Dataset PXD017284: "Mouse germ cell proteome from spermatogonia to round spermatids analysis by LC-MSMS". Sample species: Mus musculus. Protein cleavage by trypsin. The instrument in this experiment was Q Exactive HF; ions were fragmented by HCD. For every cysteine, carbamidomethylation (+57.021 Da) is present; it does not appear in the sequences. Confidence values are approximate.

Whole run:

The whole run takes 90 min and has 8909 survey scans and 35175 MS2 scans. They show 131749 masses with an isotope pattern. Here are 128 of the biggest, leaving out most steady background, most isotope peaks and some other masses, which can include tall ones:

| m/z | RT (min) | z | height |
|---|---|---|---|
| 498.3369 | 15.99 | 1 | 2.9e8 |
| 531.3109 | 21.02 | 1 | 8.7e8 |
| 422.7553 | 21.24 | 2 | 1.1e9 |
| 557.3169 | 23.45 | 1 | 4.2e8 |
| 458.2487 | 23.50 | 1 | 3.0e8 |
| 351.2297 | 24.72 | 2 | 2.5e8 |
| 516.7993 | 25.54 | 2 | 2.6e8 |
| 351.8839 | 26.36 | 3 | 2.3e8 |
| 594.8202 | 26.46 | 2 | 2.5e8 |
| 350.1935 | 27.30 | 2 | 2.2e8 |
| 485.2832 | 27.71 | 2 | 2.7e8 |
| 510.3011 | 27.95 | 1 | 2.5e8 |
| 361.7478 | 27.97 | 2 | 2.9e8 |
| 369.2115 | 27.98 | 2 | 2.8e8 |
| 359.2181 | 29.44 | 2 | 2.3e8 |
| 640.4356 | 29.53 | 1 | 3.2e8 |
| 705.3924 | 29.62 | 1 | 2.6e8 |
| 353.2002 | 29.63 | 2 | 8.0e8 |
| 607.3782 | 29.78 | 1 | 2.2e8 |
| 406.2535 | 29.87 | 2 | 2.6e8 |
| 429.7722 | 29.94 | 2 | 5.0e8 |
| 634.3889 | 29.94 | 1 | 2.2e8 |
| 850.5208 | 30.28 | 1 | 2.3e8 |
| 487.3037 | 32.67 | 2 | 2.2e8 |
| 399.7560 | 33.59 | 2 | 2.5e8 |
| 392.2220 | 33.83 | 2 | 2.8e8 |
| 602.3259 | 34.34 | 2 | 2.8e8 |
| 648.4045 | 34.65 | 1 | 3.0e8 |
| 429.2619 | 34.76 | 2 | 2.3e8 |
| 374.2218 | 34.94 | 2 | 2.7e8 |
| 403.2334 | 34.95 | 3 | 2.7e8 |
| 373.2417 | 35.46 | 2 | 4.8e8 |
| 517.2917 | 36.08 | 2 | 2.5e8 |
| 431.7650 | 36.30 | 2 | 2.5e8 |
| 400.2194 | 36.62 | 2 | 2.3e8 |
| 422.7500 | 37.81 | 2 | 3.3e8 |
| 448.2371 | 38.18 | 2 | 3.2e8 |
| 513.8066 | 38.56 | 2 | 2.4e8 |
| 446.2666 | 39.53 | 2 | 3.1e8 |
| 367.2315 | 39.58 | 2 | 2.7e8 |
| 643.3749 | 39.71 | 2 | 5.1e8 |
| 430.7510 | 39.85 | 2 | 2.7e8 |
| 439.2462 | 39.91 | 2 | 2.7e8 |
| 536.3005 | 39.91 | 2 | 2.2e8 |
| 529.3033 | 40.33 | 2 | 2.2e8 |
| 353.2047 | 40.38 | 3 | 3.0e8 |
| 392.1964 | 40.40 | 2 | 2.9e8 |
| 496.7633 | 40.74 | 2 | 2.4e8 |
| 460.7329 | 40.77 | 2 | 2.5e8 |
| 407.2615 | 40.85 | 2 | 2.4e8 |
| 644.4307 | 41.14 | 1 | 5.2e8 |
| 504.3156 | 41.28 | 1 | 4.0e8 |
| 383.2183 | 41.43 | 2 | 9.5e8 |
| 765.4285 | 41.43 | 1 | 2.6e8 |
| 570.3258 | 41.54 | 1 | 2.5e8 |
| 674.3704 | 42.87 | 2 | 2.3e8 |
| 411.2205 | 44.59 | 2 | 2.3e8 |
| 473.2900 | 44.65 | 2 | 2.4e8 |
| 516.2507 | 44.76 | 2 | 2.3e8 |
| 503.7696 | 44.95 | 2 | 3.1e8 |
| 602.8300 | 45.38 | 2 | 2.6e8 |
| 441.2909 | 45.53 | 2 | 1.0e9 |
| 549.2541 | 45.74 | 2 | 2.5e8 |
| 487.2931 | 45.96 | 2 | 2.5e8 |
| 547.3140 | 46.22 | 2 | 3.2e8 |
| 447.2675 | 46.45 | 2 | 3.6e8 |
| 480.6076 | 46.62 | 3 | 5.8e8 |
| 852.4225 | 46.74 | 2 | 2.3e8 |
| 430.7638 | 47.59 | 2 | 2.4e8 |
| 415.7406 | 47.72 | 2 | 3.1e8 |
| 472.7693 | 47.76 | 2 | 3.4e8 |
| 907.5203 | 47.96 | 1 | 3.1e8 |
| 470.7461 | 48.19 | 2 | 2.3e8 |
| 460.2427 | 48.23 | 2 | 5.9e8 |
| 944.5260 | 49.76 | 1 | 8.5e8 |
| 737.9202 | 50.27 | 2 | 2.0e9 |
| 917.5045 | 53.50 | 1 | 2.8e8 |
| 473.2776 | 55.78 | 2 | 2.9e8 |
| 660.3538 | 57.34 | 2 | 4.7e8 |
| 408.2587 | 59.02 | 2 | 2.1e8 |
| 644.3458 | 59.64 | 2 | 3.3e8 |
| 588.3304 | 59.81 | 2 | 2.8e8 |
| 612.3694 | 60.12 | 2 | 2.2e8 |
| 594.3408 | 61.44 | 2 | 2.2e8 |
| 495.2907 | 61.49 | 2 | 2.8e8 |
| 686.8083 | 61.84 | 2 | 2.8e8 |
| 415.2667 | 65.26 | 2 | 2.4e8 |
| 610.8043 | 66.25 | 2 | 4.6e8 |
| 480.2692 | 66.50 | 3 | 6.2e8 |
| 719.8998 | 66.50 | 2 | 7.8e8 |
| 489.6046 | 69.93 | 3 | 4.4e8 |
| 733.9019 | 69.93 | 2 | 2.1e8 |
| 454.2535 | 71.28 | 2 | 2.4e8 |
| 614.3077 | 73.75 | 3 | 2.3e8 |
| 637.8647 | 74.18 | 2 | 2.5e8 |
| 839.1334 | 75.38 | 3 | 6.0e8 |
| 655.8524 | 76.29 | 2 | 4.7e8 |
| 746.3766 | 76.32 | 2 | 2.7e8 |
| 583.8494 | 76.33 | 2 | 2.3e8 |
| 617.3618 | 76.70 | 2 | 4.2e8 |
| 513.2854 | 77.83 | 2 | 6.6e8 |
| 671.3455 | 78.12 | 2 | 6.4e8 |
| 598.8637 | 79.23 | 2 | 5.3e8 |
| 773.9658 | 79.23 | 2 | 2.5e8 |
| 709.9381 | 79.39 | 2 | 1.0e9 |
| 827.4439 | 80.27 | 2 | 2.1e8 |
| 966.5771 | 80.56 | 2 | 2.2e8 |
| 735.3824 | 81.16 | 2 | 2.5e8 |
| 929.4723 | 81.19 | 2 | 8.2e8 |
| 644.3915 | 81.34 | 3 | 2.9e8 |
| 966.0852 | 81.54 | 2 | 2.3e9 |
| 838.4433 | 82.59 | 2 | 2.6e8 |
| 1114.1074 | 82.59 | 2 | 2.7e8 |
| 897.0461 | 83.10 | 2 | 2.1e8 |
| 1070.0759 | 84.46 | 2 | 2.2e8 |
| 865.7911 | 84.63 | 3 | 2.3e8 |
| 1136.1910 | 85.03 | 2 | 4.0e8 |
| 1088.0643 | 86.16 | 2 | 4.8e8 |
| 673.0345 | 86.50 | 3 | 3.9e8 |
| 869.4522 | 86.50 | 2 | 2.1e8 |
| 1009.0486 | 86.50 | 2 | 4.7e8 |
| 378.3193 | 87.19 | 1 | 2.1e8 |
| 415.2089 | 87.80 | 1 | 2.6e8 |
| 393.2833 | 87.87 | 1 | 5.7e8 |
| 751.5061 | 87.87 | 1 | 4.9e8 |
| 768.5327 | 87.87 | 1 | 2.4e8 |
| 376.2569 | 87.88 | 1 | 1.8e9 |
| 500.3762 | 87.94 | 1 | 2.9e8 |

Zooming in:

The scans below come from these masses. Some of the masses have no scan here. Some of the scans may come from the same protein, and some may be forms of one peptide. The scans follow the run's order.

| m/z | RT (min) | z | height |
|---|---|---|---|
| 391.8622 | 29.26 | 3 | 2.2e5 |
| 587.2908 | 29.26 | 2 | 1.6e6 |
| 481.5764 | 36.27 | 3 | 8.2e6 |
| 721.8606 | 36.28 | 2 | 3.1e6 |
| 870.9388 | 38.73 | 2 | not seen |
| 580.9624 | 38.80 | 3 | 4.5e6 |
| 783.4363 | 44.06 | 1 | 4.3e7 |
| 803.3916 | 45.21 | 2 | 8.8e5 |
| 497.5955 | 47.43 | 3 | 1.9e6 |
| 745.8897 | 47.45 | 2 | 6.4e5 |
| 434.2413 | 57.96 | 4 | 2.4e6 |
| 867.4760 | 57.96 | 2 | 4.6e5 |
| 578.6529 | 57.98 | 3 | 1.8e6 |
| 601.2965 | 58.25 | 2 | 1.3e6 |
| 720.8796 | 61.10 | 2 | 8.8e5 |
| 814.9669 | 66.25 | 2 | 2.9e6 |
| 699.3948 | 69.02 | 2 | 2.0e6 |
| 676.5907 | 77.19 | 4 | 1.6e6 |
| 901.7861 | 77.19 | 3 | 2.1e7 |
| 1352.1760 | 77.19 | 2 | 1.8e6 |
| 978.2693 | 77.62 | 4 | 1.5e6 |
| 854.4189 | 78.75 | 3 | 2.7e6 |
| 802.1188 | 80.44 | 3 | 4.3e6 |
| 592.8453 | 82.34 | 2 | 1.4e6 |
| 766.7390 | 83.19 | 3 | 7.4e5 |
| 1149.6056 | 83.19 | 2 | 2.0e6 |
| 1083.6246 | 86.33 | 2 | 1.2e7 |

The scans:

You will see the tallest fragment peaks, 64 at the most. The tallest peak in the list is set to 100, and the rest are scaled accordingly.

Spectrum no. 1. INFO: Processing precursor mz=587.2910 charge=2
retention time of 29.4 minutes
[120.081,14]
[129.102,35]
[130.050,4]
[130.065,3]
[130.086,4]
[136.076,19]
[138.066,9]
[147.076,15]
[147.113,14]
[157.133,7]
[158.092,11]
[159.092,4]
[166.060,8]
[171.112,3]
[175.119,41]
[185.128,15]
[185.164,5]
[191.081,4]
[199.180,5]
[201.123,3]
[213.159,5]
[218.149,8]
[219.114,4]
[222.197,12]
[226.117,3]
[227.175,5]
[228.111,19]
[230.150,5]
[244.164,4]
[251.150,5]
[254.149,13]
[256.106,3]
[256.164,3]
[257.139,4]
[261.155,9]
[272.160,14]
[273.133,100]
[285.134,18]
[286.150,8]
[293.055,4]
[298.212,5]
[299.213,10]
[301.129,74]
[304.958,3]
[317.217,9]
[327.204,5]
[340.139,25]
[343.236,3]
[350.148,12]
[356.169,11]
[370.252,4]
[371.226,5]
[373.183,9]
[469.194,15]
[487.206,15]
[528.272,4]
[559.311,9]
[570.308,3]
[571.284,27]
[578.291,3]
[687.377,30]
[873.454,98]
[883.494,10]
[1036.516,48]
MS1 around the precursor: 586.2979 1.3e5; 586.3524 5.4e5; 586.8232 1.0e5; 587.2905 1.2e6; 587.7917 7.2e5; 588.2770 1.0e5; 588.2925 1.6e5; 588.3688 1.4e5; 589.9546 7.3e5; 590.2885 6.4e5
Sequence: HYWVPTSQR
Estimated confidence: almost certain
From: Acyl-coenzyme A thioesterase 8 (Acot8, P58137)
Peaks accounted for:
136.076	Imm-Y
158.092	y1-17
159.092	Imm-W
175.119	y1
273.133	a2
286.150	y2-17
301.129	b2
350.148	YW internal
373.183	y3-17
469.194	b3-18
487.206	b3
571.284	y5-17
578.291	parent-18^2
687.377	y6
873.454	y7
1036.516	y8

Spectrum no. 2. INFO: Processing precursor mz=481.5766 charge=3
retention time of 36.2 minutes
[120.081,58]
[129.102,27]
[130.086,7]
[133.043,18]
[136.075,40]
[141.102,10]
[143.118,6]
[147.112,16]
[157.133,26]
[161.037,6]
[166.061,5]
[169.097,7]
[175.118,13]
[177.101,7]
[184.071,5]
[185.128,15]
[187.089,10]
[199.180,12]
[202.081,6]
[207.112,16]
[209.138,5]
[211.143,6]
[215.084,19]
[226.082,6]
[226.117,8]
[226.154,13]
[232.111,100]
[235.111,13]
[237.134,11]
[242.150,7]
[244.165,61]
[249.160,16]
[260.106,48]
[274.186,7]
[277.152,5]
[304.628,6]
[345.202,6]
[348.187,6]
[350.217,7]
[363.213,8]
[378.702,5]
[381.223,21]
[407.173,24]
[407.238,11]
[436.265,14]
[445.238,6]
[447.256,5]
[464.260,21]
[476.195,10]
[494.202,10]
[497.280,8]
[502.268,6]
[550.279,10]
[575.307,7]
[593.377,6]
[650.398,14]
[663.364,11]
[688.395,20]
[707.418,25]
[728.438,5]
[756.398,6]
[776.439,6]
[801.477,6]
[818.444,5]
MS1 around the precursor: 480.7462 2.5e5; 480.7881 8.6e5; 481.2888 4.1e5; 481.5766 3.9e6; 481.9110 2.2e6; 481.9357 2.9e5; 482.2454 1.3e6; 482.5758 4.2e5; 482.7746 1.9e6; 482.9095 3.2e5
Sequence: CVFSNQGGLVHPK
Estimated confidence: almost certain
From: Eukaryotic translation initiation factor 6 (Eif6, O55135)
Peaks accounted for:
120.081	Imm-F
129.102	y1-18
130.086	y1-17
133.043	a1
147.112	y1
184.071	SN-18 internal
202.081	SN internal
209.138	VH-28 internal
226.154	y2-18
232.111	a2
237.134	VH internal
244.165	y2
260.106	b2
350.217	LVH internal
363.213	y3-18
381.223	y3
407.173	b3
407.238	GLVH internal
476.195	b4-18
494.202	b4
593.377	y5
650.398	y6
707.418	y7
818.444	y8-17

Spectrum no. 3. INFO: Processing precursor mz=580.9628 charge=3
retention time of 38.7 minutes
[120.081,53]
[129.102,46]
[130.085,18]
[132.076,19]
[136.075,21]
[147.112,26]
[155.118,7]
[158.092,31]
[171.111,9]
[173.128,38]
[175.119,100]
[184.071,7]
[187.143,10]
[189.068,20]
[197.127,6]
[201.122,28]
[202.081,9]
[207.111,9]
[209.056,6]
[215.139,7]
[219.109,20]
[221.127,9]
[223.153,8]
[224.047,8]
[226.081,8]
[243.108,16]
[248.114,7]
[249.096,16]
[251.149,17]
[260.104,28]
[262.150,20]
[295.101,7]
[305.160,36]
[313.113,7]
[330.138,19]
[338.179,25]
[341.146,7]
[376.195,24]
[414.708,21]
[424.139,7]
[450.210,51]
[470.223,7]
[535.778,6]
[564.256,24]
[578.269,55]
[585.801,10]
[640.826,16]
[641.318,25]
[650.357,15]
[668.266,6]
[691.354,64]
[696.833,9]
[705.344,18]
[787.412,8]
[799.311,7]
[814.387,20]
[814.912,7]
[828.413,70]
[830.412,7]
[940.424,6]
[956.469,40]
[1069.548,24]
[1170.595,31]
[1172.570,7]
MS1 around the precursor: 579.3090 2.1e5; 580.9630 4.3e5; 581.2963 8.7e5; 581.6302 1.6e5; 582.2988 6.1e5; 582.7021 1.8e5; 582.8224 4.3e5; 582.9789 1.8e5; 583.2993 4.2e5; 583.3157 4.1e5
Sequence: ISNQQTLQHLQGMSR
Estimated confidence: almost certain
From: Fanconi anemia group J protein homolog (Brip1, Q5SXJ3)
Peaks accounted for:
158.092	y1-17
173.128	a2
175.119	y1
184.071	SN-18 internal
187.143	TL-28 internal
189.068	GM internal
197.127	TL-18 internal
201.122	b2
202.081	SN internal
215.139	TL internal
223.153	HL-28 internal
243.108	NQ internal
251.149	HL internal
262.150	y2
330.138	SNQ internal
414.708	y7^2
450.210	y4
470.223	y8-17^2
578.269	y5
585.801	y10^2
640.826	y11-18^2
641.318	y11-17^2
691.354	y6
705.344	y12-17^2
828.413	y7
956.469	y8
1069.548	y9
1170.595	y10

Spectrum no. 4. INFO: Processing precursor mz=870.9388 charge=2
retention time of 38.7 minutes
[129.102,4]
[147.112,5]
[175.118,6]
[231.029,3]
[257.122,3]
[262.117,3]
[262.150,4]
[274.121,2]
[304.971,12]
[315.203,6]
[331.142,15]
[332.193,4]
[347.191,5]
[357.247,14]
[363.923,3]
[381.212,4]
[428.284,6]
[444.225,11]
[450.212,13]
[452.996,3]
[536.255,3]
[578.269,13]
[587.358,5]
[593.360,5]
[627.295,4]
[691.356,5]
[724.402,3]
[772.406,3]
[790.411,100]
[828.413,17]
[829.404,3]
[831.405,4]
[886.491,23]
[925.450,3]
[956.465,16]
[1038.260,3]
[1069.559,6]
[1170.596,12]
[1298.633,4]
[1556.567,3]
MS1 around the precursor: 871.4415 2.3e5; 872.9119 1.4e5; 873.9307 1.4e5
The same neutral mass as scan 3, at another charge and at about the same time. Shared peaks include scan 3's y2, y4, y5, y6, y7, y8, y9 and y10.
Sequence: ISNQQTLQHLQGMSR
Estimated confidence: almost certain
From: Fanconi anemia group J protein homolog (Brip1, Q5SXJ3)
Peaks accounted for:
175.118	y1
262.150	y2
450.212	y4
578.269	y5
691.356	y6
828.413	y7
956.465	y8
1069.559	y9
1170.596	y10

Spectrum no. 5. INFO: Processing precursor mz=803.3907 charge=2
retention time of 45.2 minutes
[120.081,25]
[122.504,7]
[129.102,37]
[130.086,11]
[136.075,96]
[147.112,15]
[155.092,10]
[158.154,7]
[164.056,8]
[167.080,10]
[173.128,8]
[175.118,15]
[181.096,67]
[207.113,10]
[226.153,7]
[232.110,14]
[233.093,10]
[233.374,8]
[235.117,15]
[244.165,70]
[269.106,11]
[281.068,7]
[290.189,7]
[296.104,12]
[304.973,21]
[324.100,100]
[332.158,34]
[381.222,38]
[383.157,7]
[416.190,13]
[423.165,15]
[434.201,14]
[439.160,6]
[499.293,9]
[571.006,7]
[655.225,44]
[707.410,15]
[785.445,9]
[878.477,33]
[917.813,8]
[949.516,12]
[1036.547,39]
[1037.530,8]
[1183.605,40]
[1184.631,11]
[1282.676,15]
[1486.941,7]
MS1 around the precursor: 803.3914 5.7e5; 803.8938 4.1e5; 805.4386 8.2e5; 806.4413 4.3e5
Against scan 2, the neutral mass is about 163.06 Da heavier. Shared peaks include scan 2's y1, y2, y3 and y7. Shifted by that mass: scan 2's b2 to 423.165 (b3 here).
Sequence: YCVFSNQGGLVHPK
Estimated confidence: almost certain
From: Eukaryotic translation initiation factor 6 (Eif6, O55135)
Peaks accounted for:
120.081	Imm-F
129.102	y1-18
130.086	y1-17
136.075	Imm-Y
147.112	y1
226.153	y2-18
235.117	HP internal
244.165	y2
296.104	a2
324.100	b2
381.222	y3
423.165	b3
707.410	y7
949.516	y9
1036.547	y10
1183.605	y11
1282.676	y12

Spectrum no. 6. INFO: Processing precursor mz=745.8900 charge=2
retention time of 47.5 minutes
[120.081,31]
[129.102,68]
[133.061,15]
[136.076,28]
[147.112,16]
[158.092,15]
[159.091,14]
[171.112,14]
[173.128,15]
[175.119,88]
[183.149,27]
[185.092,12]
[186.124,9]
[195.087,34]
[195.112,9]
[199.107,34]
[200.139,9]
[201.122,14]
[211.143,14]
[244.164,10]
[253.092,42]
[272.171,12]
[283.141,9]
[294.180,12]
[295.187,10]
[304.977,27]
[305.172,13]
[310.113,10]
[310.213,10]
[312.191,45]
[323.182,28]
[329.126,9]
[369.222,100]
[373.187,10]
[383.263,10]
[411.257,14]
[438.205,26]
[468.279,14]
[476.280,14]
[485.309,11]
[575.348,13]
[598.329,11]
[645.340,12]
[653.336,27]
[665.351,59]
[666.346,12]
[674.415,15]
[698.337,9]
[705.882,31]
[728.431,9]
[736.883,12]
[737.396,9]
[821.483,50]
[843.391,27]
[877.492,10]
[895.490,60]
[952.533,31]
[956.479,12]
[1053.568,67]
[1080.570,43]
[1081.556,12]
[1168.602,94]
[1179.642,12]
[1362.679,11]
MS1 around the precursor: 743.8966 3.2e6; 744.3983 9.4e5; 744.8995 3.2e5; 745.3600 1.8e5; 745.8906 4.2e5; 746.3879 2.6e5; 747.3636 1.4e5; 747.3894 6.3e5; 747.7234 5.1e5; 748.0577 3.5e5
Sequence: KGHDTMFVVLTSR
Estimated confidence: almost certain
From: Katanin p80 WD40 repeat-containing subunit B1 (Katnb1, Q8BG40)
Peaks accounted for:
120.081	Imm-F
158.092	y1-17
175.119	y1
186.124	b2
295.187	a3
305.172	b3-18
310.113	GHD internal
323.182	b3
438.205	b4
476.280	y4
575.348	y5
653.336	y11^2
674.415	y6
736.883	parent-18^2
821.483	y7
952.533	y8
1053.568	y9
1168.602	y10
1362.679	y12

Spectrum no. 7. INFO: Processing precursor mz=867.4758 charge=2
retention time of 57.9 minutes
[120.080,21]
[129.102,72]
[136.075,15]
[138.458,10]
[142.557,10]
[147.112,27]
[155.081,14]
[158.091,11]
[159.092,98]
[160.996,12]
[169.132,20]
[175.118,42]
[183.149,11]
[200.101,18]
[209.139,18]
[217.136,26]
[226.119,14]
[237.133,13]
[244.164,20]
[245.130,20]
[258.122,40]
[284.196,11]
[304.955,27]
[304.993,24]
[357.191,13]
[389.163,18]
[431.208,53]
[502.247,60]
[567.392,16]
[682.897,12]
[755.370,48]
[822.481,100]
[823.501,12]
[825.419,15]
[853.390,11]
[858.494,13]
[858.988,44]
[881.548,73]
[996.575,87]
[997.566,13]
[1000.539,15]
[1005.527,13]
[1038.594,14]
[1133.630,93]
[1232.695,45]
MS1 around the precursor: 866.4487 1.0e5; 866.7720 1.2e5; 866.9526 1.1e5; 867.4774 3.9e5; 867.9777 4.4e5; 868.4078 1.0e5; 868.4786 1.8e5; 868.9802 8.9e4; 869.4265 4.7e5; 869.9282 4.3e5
Sequence: IMWAVHN(deam)GTRPPLIK
Estimated confidence: almost certain
From: Mitogen-activated protein kinase kinase kinase 7 (Map3k7, Q62073)
Peaks accounted for:
129.102	y1-18
147.112	y1
159.092	Imm-W
209.139	VH-28 internal
217.136	a2
237.133	VH internal
245.130	b2
258.122	WA internal
357.191	WAV internal
389.163	MWA internal
431.208	b3
502.247	b4
567.392	y5
853.390	b7
881.548	y8
996.575	y9
1133.630	y10
1232.695	y11

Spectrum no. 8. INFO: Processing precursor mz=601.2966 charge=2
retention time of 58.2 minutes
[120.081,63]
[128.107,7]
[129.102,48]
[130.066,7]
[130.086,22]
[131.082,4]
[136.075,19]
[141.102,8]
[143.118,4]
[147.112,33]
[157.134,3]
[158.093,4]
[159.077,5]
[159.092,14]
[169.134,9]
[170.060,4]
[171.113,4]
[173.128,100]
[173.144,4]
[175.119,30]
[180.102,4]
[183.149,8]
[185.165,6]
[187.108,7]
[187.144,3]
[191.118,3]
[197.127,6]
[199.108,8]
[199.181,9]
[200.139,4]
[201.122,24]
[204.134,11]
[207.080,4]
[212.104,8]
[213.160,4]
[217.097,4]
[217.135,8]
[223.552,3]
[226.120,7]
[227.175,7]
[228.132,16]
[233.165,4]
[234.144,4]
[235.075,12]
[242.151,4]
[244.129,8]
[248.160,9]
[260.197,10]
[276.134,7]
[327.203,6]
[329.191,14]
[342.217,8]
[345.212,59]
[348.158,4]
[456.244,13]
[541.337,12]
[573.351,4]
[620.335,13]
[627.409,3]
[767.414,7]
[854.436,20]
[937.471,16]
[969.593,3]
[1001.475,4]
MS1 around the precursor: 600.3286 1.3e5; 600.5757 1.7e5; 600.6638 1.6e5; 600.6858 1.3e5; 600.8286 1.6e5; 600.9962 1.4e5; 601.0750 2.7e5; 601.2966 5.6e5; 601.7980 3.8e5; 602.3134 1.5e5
Sequence: SIM(ox)SFFQPTK
Estimated confidence: almost certain
From: DNA ligase 1 (Lig1, P37913)
Peaks accounted for:
120.081	Imm-F
129.102	y1-18
130.086	y1-17
147.112	y1
171.113	PT-28 internal
173.128	a2
199.108	PT internal
201.122	b2
207.080	M(ox)S-28 internal
226.120	QP internal
235.075	M(ox)S internal
248.160	y2
276.134	FQ internal
327.203	y3-18
345.212	y3
348.158	b3
456.244	y4-17
620.335	y5
767.414	y6
854.436	y7
937.471	y8-64
1001.475	y8

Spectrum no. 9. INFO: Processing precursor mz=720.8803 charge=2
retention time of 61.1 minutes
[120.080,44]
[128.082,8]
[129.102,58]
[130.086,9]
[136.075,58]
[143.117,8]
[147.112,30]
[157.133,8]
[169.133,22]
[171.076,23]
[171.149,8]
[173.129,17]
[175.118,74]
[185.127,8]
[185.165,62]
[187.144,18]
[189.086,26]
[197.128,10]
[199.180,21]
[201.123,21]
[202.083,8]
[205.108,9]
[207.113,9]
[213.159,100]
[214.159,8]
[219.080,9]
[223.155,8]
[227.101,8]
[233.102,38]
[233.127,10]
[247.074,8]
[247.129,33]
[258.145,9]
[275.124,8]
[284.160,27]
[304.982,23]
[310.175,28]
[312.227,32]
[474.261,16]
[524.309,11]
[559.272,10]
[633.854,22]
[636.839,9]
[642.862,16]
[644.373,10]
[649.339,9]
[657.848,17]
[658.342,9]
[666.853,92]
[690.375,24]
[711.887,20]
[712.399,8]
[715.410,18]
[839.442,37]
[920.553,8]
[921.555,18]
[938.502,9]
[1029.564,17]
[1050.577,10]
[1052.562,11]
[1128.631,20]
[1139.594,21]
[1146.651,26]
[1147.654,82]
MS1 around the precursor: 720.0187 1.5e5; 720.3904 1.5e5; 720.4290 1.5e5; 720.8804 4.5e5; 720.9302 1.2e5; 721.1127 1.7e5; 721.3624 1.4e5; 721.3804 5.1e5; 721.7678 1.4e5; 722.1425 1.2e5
Sequence: STLSNVSLDTIYK
Estimated confidence: almost certain
From: Coiled-coil domain-containing protein 90B, mitochondrial (Ccdc90b, Q8C3X2)
Peaks accounted for:
129.102	y1-18
130.086	y1-17
136.075	Imm-Y
147.112	y1
171.076	b2-18
189.086	b2
284.160	b3-18
310.175	y2
524.309	y4
711.887	parent-18^2
839.442	y7
938.502	y8
1052.562	y9
1139.594	y10

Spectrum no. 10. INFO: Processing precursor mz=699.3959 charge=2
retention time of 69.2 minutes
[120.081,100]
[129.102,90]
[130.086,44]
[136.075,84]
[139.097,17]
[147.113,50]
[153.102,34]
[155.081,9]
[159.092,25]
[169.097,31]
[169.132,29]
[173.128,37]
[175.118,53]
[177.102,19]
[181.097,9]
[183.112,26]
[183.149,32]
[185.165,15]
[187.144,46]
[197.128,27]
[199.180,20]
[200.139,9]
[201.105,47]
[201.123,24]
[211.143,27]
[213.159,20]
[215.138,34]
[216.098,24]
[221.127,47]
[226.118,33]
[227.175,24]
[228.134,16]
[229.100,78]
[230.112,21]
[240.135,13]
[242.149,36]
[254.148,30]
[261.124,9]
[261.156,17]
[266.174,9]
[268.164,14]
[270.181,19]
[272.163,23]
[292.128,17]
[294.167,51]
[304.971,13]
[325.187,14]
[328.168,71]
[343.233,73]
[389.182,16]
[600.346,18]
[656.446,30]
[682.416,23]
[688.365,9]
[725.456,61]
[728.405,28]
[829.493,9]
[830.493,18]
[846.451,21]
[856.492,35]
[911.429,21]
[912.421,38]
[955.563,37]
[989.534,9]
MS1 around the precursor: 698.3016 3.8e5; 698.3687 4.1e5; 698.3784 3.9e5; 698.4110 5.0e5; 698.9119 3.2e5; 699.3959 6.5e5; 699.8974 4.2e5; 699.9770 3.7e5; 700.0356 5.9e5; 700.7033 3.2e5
Sequence: LTPMVMPVSVPVK
Estimated confidence: almost certain
From: Transcriptional-regulating factor 1 (Trerf1, Q8BXJ2)
Peaks accounted for:
129.102	y1-18
130.086	y1-17
147.113	y1
187.144	a2
197.128	b2-18
215.138	b2
328.168	PMV internal
343.233	y3
725.456	y7
856.492	y8
955.563	y9

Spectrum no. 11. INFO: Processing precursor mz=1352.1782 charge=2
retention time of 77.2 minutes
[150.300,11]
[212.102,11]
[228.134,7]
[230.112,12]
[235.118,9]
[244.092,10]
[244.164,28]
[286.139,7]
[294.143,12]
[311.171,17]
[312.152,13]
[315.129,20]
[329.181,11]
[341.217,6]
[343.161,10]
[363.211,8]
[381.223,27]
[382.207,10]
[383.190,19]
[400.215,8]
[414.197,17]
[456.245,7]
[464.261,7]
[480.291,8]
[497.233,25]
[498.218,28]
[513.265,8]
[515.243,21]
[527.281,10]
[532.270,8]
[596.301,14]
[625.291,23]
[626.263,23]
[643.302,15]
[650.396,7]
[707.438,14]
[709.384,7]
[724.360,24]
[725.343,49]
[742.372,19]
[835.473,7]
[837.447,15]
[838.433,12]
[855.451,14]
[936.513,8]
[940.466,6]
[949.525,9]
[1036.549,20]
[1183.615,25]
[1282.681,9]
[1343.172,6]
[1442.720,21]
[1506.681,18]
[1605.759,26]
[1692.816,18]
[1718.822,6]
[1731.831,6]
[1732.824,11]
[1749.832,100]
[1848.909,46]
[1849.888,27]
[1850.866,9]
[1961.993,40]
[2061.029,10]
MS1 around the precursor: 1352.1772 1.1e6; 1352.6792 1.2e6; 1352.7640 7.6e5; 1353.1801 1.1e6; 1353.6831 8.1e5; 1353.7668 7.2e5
Relative to scan 5, this peptide measures about 1097.57 Da heavier. Recurring here: scan 5's y2, y3, y9, y10, y11 and y12.
Sequence: QTVADQVLVGSYCVFSNQGGLVHPK
Estimated confidence: almost certain
From: Eukaryotic translation initiation factor 6 (Eif6, O55135)
Peaks accounted for:
212.102	b2-18
228.134	QV internal
230.112	b2
235.118	HP internal
244.092	DQ internal
244.164	y2
286.139	VAD internal
311.171	b3-18
312.152	b3-17
315.129	ADQ internal
329.181	b3
341.217	QVL internal
343.161	DQV internal
363.211	y3-18
381.223	y3
382.207	b4-18
383.190	b4-17
400.215	b4
414.197	VADQ internal
456.245	DQVL internal
480.291	y4
497.233	b5-18
498.218	b5-17
515.243	b5
625.291	b6-18
643.302	b6
650.396	y6
724.360	b7-18
725.343	b7-17
742.372	b7
835.473	y8
837.447	b8-18
838.433	b8-17
855.451	b8
936.513	b9-18
949.525	y9
1036.549	y10
1183.615	y11
1282.681	y12
1343.172	parent-18^2
1442.720	y13
1605.759	y14
1692.816	y15
1731.831	y16-18
1732.824	y16-17
1749.832	y16
1848.909	y17
1850.866	b17-18
1961.993	y18
2061.029	y19

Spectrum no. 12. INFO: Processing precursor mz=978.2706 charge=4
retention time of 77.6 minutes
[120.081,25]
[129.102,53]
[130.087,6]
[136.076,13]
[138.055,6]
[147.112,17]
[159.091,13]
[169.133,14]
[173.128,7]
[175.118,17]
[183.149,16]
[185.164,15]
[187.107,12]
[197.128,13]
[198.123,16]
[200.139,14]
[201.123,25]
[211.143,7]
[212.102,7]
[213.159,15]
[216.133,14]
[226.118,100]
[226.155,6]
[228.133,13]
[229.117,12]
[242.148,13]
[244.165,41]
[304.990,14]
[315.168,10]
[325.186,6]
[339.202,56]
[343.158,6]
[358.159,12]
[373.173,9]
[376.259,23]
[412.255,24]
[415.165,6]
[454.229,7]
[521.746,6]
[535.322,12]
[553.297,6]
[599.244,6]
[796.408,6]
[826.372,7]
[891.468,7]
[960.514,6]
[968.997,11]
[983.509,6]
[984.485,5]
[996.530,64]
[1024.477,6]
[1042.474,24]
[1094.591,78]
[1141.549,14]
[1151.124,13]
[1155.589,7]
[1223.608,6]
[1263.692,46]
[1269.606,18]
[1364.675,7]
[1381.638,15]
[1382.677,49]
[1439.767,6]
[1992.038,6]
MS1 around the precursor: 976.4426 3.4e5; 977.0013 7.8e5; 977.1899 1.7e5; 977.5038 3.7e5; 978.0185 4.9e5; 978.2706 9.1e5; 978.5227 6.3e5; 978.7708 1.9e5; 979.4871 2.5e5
Sequence: EVSKPSPAMDVQLPQLPVPNLEVPARPSVMTSTPAPK as its M+2 isotope
Estimated confidence: highly likely
From: Katanin p80 WD40 repeat-containing subunit B1 (Katnb1, Q8BG40)
Peaks accounted for:
129.102	y1-18
130.087	y1-17
147.112	y1
169.133	PV-28 internal
183.149	LP-28 internal
187.107	VS internal
197.128	PV internal
198.123	PQ-28 internal
200.139	VQ-28 internal
201.123	a2
211.143	LP internal
212.102	PN internal
216.133	SK internal
226.118	PQ internal
226.155	y2-18
228.133	VQ internal
229.117	b2
242.148	QL internal
244.165	y2
325.186	PNL internal
339.202	QLP internal
343.158	DVQ internal
412.255	y4
415.165	PAMD internal
454.229	PNLE internal
521.746	b10^2
535.322	PQLPV internal
553.297	PNLEV internal
599.244	PSPAMD internal
796.408	b8
996.530	y19^2
1024.477	b10-18
1042.474	b10
1094.591	y21^2
1141.549	b11
1151.124	y22^2
1263.692	y24^2
1269.606	b12
1364.675	b13-18
1382.677	b13
1439.767	y14
1992.038	y19

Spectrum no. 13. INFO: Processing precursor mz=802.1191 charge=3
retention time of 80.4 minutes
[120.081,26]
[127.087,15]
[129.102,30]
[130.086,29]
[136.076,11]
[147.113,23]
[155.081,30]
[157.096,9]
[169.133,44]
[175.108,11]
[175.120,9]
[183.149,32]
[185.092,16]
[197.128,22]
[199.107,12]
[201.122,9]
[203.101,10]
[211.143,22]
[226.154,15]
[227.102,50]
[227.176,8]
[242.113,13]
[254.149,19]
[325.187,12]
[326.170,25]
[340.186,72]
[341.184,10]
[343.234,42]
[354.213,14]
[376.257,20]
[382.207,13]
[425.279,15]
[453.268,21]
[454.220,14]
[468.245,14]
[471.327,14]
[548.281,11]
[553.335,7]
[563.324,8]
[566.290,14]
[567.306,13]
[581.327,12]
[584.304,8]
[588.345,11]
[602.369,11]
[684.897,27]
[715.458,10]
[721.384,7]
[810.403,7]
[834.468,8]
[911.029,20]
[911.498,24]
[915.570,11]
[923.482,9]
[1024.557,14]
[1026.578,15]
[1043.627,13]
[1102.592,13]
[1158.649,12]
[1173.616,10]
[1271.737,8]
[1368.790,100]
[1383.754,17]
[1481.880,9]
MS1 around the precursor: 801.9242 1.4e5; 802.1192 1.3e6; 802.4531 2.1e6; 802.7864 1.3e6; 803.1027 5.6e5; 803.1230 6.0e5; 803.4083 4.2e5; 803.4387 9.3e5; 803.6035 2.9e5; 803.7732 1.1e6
Sequence: TTGPVGAPELLPLDQLSLMKPVK
Estimated confidence: almost certain
From: Transcriptional-regulating factor 1 (Trerf1, Q8BXJ2)
Peaks accounted for:
129.102	y1-18
130.086	y1-17
147.113	y1
175.108	a2
185.092	b2-18
203.101	b2
242.113	b3-18
254.149	GPV internal
325.187	PVGA internal
326.170	PLD internal
340.186	PEL internal
343.234	y3
453.268	PELL internal
471.327	y4
566.290	b7-18
584.304	b7
602.369	y5
684.897	y12^2
715.458	y6
810.403	b9
911.029	y16^2
915.570	y8
923.482	b10
1043.627	y9
1158.649	y10
1271.737	y11
1368.790	y12
1481.880	y13

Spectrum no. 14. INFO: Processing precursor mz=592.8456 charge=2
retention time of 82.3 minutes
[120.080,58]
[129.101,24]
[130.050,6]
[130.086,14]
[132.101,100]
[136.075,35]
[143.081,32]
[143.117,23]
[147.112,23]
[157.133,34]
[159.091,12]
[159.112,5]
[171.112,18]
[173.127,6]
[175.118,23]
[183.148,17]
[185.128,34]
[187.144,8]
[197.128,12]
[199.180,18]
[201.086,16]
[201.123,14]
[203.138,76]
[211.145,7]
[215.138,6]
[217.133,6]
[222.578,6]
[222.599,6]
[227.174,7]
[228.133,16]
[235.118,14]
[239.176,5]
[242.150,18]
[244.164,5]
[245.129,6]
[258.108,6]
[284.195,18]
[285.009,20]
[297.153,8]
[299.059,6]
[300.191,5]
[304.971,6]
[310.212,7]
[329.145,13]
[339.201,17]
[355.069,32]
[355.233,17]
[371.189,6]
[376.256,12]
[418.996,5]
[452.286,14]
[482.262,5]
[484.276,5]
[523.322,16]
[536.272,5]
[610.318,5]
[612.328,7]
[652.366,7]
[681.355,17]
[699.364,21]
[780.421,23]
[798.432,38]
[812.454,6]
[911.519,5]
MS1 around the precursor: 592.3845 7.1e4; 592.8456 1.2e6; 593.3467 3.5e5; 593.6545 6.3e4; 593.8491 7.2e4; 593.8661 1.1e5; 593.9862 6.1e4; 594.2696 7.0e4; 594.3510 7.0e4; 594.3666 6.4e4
Sequence: LGLAEQSVLAAL
Estimated confidence: almost certain
From: DNA ligase 1 (Lig1, P37913)
Peaks accounted for:
132.101	y1
143.117	a2
171.112	b2
185.128	y2-18
203.138	y2
242.150	GLA internal
284.195	b3
300.191	SVL internal
329.145	AEQ internal
355.233	b4
371.189	GLAE internal
484.276	b5
612.328	b6
681.355	b7-18
699.364	b7
780.421	b8-18
798.432	b8
812.454	y8-18
911.519	b9

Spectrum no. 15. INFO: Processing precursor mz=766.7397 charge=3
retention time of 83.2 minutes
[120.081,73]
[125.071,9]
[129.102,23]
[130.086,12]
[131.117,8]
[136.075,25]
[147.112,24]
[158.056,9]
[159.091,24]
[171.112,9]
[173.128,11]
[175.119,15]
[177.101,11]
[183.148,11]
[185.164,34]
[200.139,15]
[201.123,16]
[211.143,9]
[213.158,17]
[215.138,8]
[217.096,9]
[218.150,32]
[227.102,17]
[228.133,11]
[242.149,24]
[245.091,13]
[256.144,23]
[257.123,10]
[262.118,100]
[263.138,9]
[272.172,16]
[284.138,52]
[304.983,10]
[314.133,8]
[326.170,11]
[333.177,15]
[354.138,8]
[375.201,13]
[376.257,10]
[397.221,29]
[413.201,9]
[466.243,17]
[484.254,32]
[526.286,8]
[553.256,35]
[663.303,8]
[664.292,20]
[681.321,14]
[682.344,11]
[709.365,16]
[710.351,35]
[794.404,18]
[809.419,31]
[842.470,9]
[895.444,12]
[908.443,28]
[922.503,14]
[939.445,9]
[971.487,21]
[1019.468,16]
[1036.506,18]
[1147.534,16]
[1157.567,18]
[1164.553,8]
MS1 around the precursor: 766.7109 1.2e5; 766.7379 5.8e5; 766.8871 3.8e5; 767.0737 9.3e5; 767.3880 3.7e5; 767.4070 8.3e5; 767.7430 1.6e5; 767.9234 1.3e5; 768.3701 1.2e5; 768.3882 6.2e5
Sequence: VLPWLSPEVLQQNLQGYDAK
Estimated confidence: almost certain
From: STE20-related kinase adapter protein alpha (Strada, Q3UUJ4)
Peaks accounted for:
129.102	y1-18
130.086	y1-17
136.075	Imm-Y
147.112	y1
159.091	Imm-W
185.164	a2
200.139	y2-18
201.123	y2-17
213.158	b2
218.150	y2
314.133	SPE internal
326.170	PEV internal
333.177	y3
397.221	LPW internal
413.201	SPEV internal
484.254	PWLS internal
553.256	y5
663.303	y6-18
664.292	y6-17
681.321	y6
710.351	PWLSPE internal
794.404	y7
908.443	y8
922.503	b8
1019.468	y9-17
1036.506	y9
1147.534	y10-17
1164.553	y10

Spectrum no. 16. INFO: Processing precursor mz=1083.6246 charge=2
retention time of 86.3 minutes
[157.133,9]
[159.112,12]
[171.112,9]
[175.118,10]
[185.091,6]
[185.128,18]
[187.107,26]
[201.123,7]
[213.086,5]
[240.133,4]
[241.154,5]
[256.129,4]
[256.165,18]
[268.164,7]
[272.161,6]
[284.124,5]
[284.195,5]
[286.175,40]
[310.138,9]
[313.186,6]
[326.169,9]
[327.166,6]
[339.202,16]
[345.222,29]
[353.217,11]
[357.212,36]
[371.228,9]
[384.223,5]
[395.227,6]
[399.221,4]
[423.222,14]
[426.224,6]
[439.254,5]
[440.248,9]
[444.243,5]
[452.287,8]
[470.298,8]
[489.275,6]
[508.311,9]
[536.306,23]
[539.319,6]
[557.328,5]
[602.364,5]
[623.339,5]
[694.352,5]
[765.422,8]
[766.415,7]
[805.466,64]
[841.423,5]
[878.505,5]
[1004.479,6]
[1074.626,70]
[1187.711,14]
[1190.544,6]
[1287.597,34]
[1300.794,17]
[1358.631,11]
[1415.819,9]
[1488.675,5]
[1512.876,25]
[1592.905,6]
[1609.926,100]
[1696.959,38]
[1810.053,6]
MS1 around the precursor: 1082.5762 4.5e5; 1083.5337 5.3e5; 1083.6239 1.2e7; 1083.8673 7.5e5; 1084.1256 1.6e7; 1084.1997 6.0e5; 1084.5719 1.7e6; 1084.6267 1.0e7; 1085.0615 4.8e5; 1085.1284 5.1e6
Sequence: SVVALSPPDLLPVLYLSLNR
Estimated confidence: almost certain
From: DNA ligase 1 (Lig1, P37913)
Peaks accounted for:
157.133	AL-28 internal
159.112	a2
171.112	VA internal
175.118	y1
185.091	SP internal
185.128	AL internal
187.107	b2
201.123	LS internal
213.086	PD internal
268.164	b3-18
272.161	ALS internal
284.195	VAL internal
286.175	b3
310.138	PPD internal
326.169	PDL internal
339.202	b4-18
357.212	b4
371.228	VALS internal
395.227	LSPP internal
423.222	PPDL internal
439.254	PDLL internal
452.287	b5-18
470.298	b5
489.275	y4
536.306	PPDLL internal
539.319	b6-18
557.328	b6
602.364	y5
765.422	y6
805.466	y14^2
878.505	y7
1074.626	y9
1187.711	y10
1300.794	y11
1415.819	y12
1512.876	y13
1592.905	y14-17
1609.926	y14
1696.959	y15
1810.053	y16

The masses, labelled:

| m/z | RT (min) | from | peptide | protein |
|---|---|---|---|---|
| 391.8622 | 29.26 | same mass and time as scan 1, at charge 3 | HYWVPTSQR | Acot8 |
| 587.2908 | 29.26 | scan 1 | HYWVPTSQR | Acot8 |
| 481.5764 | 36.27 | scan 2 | CVFSNQGGLVHPK | Eif6 |
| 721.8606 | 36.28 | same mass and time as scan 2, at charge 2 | CVFSNQGGLVHPK | Eif6 |
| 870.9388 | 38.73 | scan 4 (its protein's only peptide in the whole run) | ISNQQTLQHLQGMSR | Brip1 (rests on one peptide) |
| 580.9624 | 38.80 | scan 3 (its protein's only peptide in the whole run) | ISNQQTLQHLQGMSR | Brip1 (rests on one peptide) |
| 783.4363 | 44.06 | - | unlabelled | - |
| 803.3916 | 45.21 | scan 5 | YCVFSNQGGLVHPK | Eif6 |
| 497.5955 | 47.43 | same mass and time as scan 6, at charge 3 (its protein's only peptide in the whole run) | KGHDTMFVVLTSR | Katnb1 (rests on one peptide) |
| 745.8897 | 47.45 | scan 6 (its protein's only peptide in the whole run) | KGHDTMFVVLTSR | Katnb1 (rests on one peptide) |
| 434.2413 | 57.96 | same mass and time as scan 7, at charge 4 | IMWAVHN(deam)GTRPPLIK | Map3k7 |
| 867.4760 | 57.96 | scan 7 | IMWAVHN(deam)GTRPPLIK | Map3k7 |
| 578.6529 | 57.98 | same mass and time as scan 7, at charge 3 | IMWAVHN(deam)GTRPPLIK | Map3k7 |
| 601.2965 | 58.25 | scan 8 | SIM(ox)SFFQPTK | Lig1 |
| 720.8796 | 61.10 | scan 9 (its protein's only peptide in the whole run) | STLSNVSLDTIYK | Ccdc90b (rests on one peptide) |
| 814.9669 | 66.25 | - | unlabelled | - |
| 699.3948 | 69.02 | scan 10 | LTPMVMPVSVPVK | Trerf1 |
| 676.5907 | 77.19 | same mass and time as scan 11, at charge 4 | QTVADQVLVGSYCVFSNQGGLVHPK | Eif6 |
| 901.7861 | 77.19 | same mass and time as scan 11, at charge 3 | QTVADQVLVGSYCVFSNQGGLVHPK | Eif6 |
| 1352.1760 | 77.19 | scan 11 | QTVADQVLVGSYCVFSNQGGLVHPK | Eif6 |
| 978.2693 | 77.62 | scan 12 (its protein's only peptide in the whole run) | EVSKPSPAMDVQLPQLPVPNLEVPARPSVMTSTPAPK as its M+2 isotope | Katnb1 (rests on one peptide) |
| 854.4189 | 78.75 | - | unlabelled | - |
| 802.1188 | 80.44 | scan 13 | TTGPVGAPELLPLDQLSLMKPVK | Trerf1 |
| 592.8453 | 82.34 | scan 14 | LGLAEQSVLAAL | Lig1 |
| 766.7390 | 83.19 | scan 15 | VLPWLSPEVLQQNLQGYDAK | Strada |
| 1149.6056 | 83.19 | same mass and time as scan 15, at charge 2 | VLPWLSPEVLQQNLQGYDAK | Strada |
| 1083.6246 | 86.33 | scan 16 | SVVALSPPDLLPVLYLSLNR | Lig1 |

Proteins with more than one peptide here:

- Scans 2, 5 and 11: 3 peptides of Eukaryotic translation initiation factor 6 (Eif6, O55135). These scans cover residues 140-164 of its 245 residues.
- Scans 6 and 12: 2 peptides of Katanin p80 WD40 repeat-containing subunit B1 (Katnb1, Q8BG40). These scans cover residues 416-452 and 496-508 of its 658 residues.
- Scans 8, 14 and 16: 3 peptides of DNA ligase 1 (Lig1, P37913). These scans cover residues 4-13, 316-335 and 450-461 of its 916 residues.
- Scans 10 and 13: 2 peptides of Transcriptional-regulating factor 1 (Trerf1, Q8BXJ2). These scans cover residues 585-597 and 1141-1163 of its 1205 residues.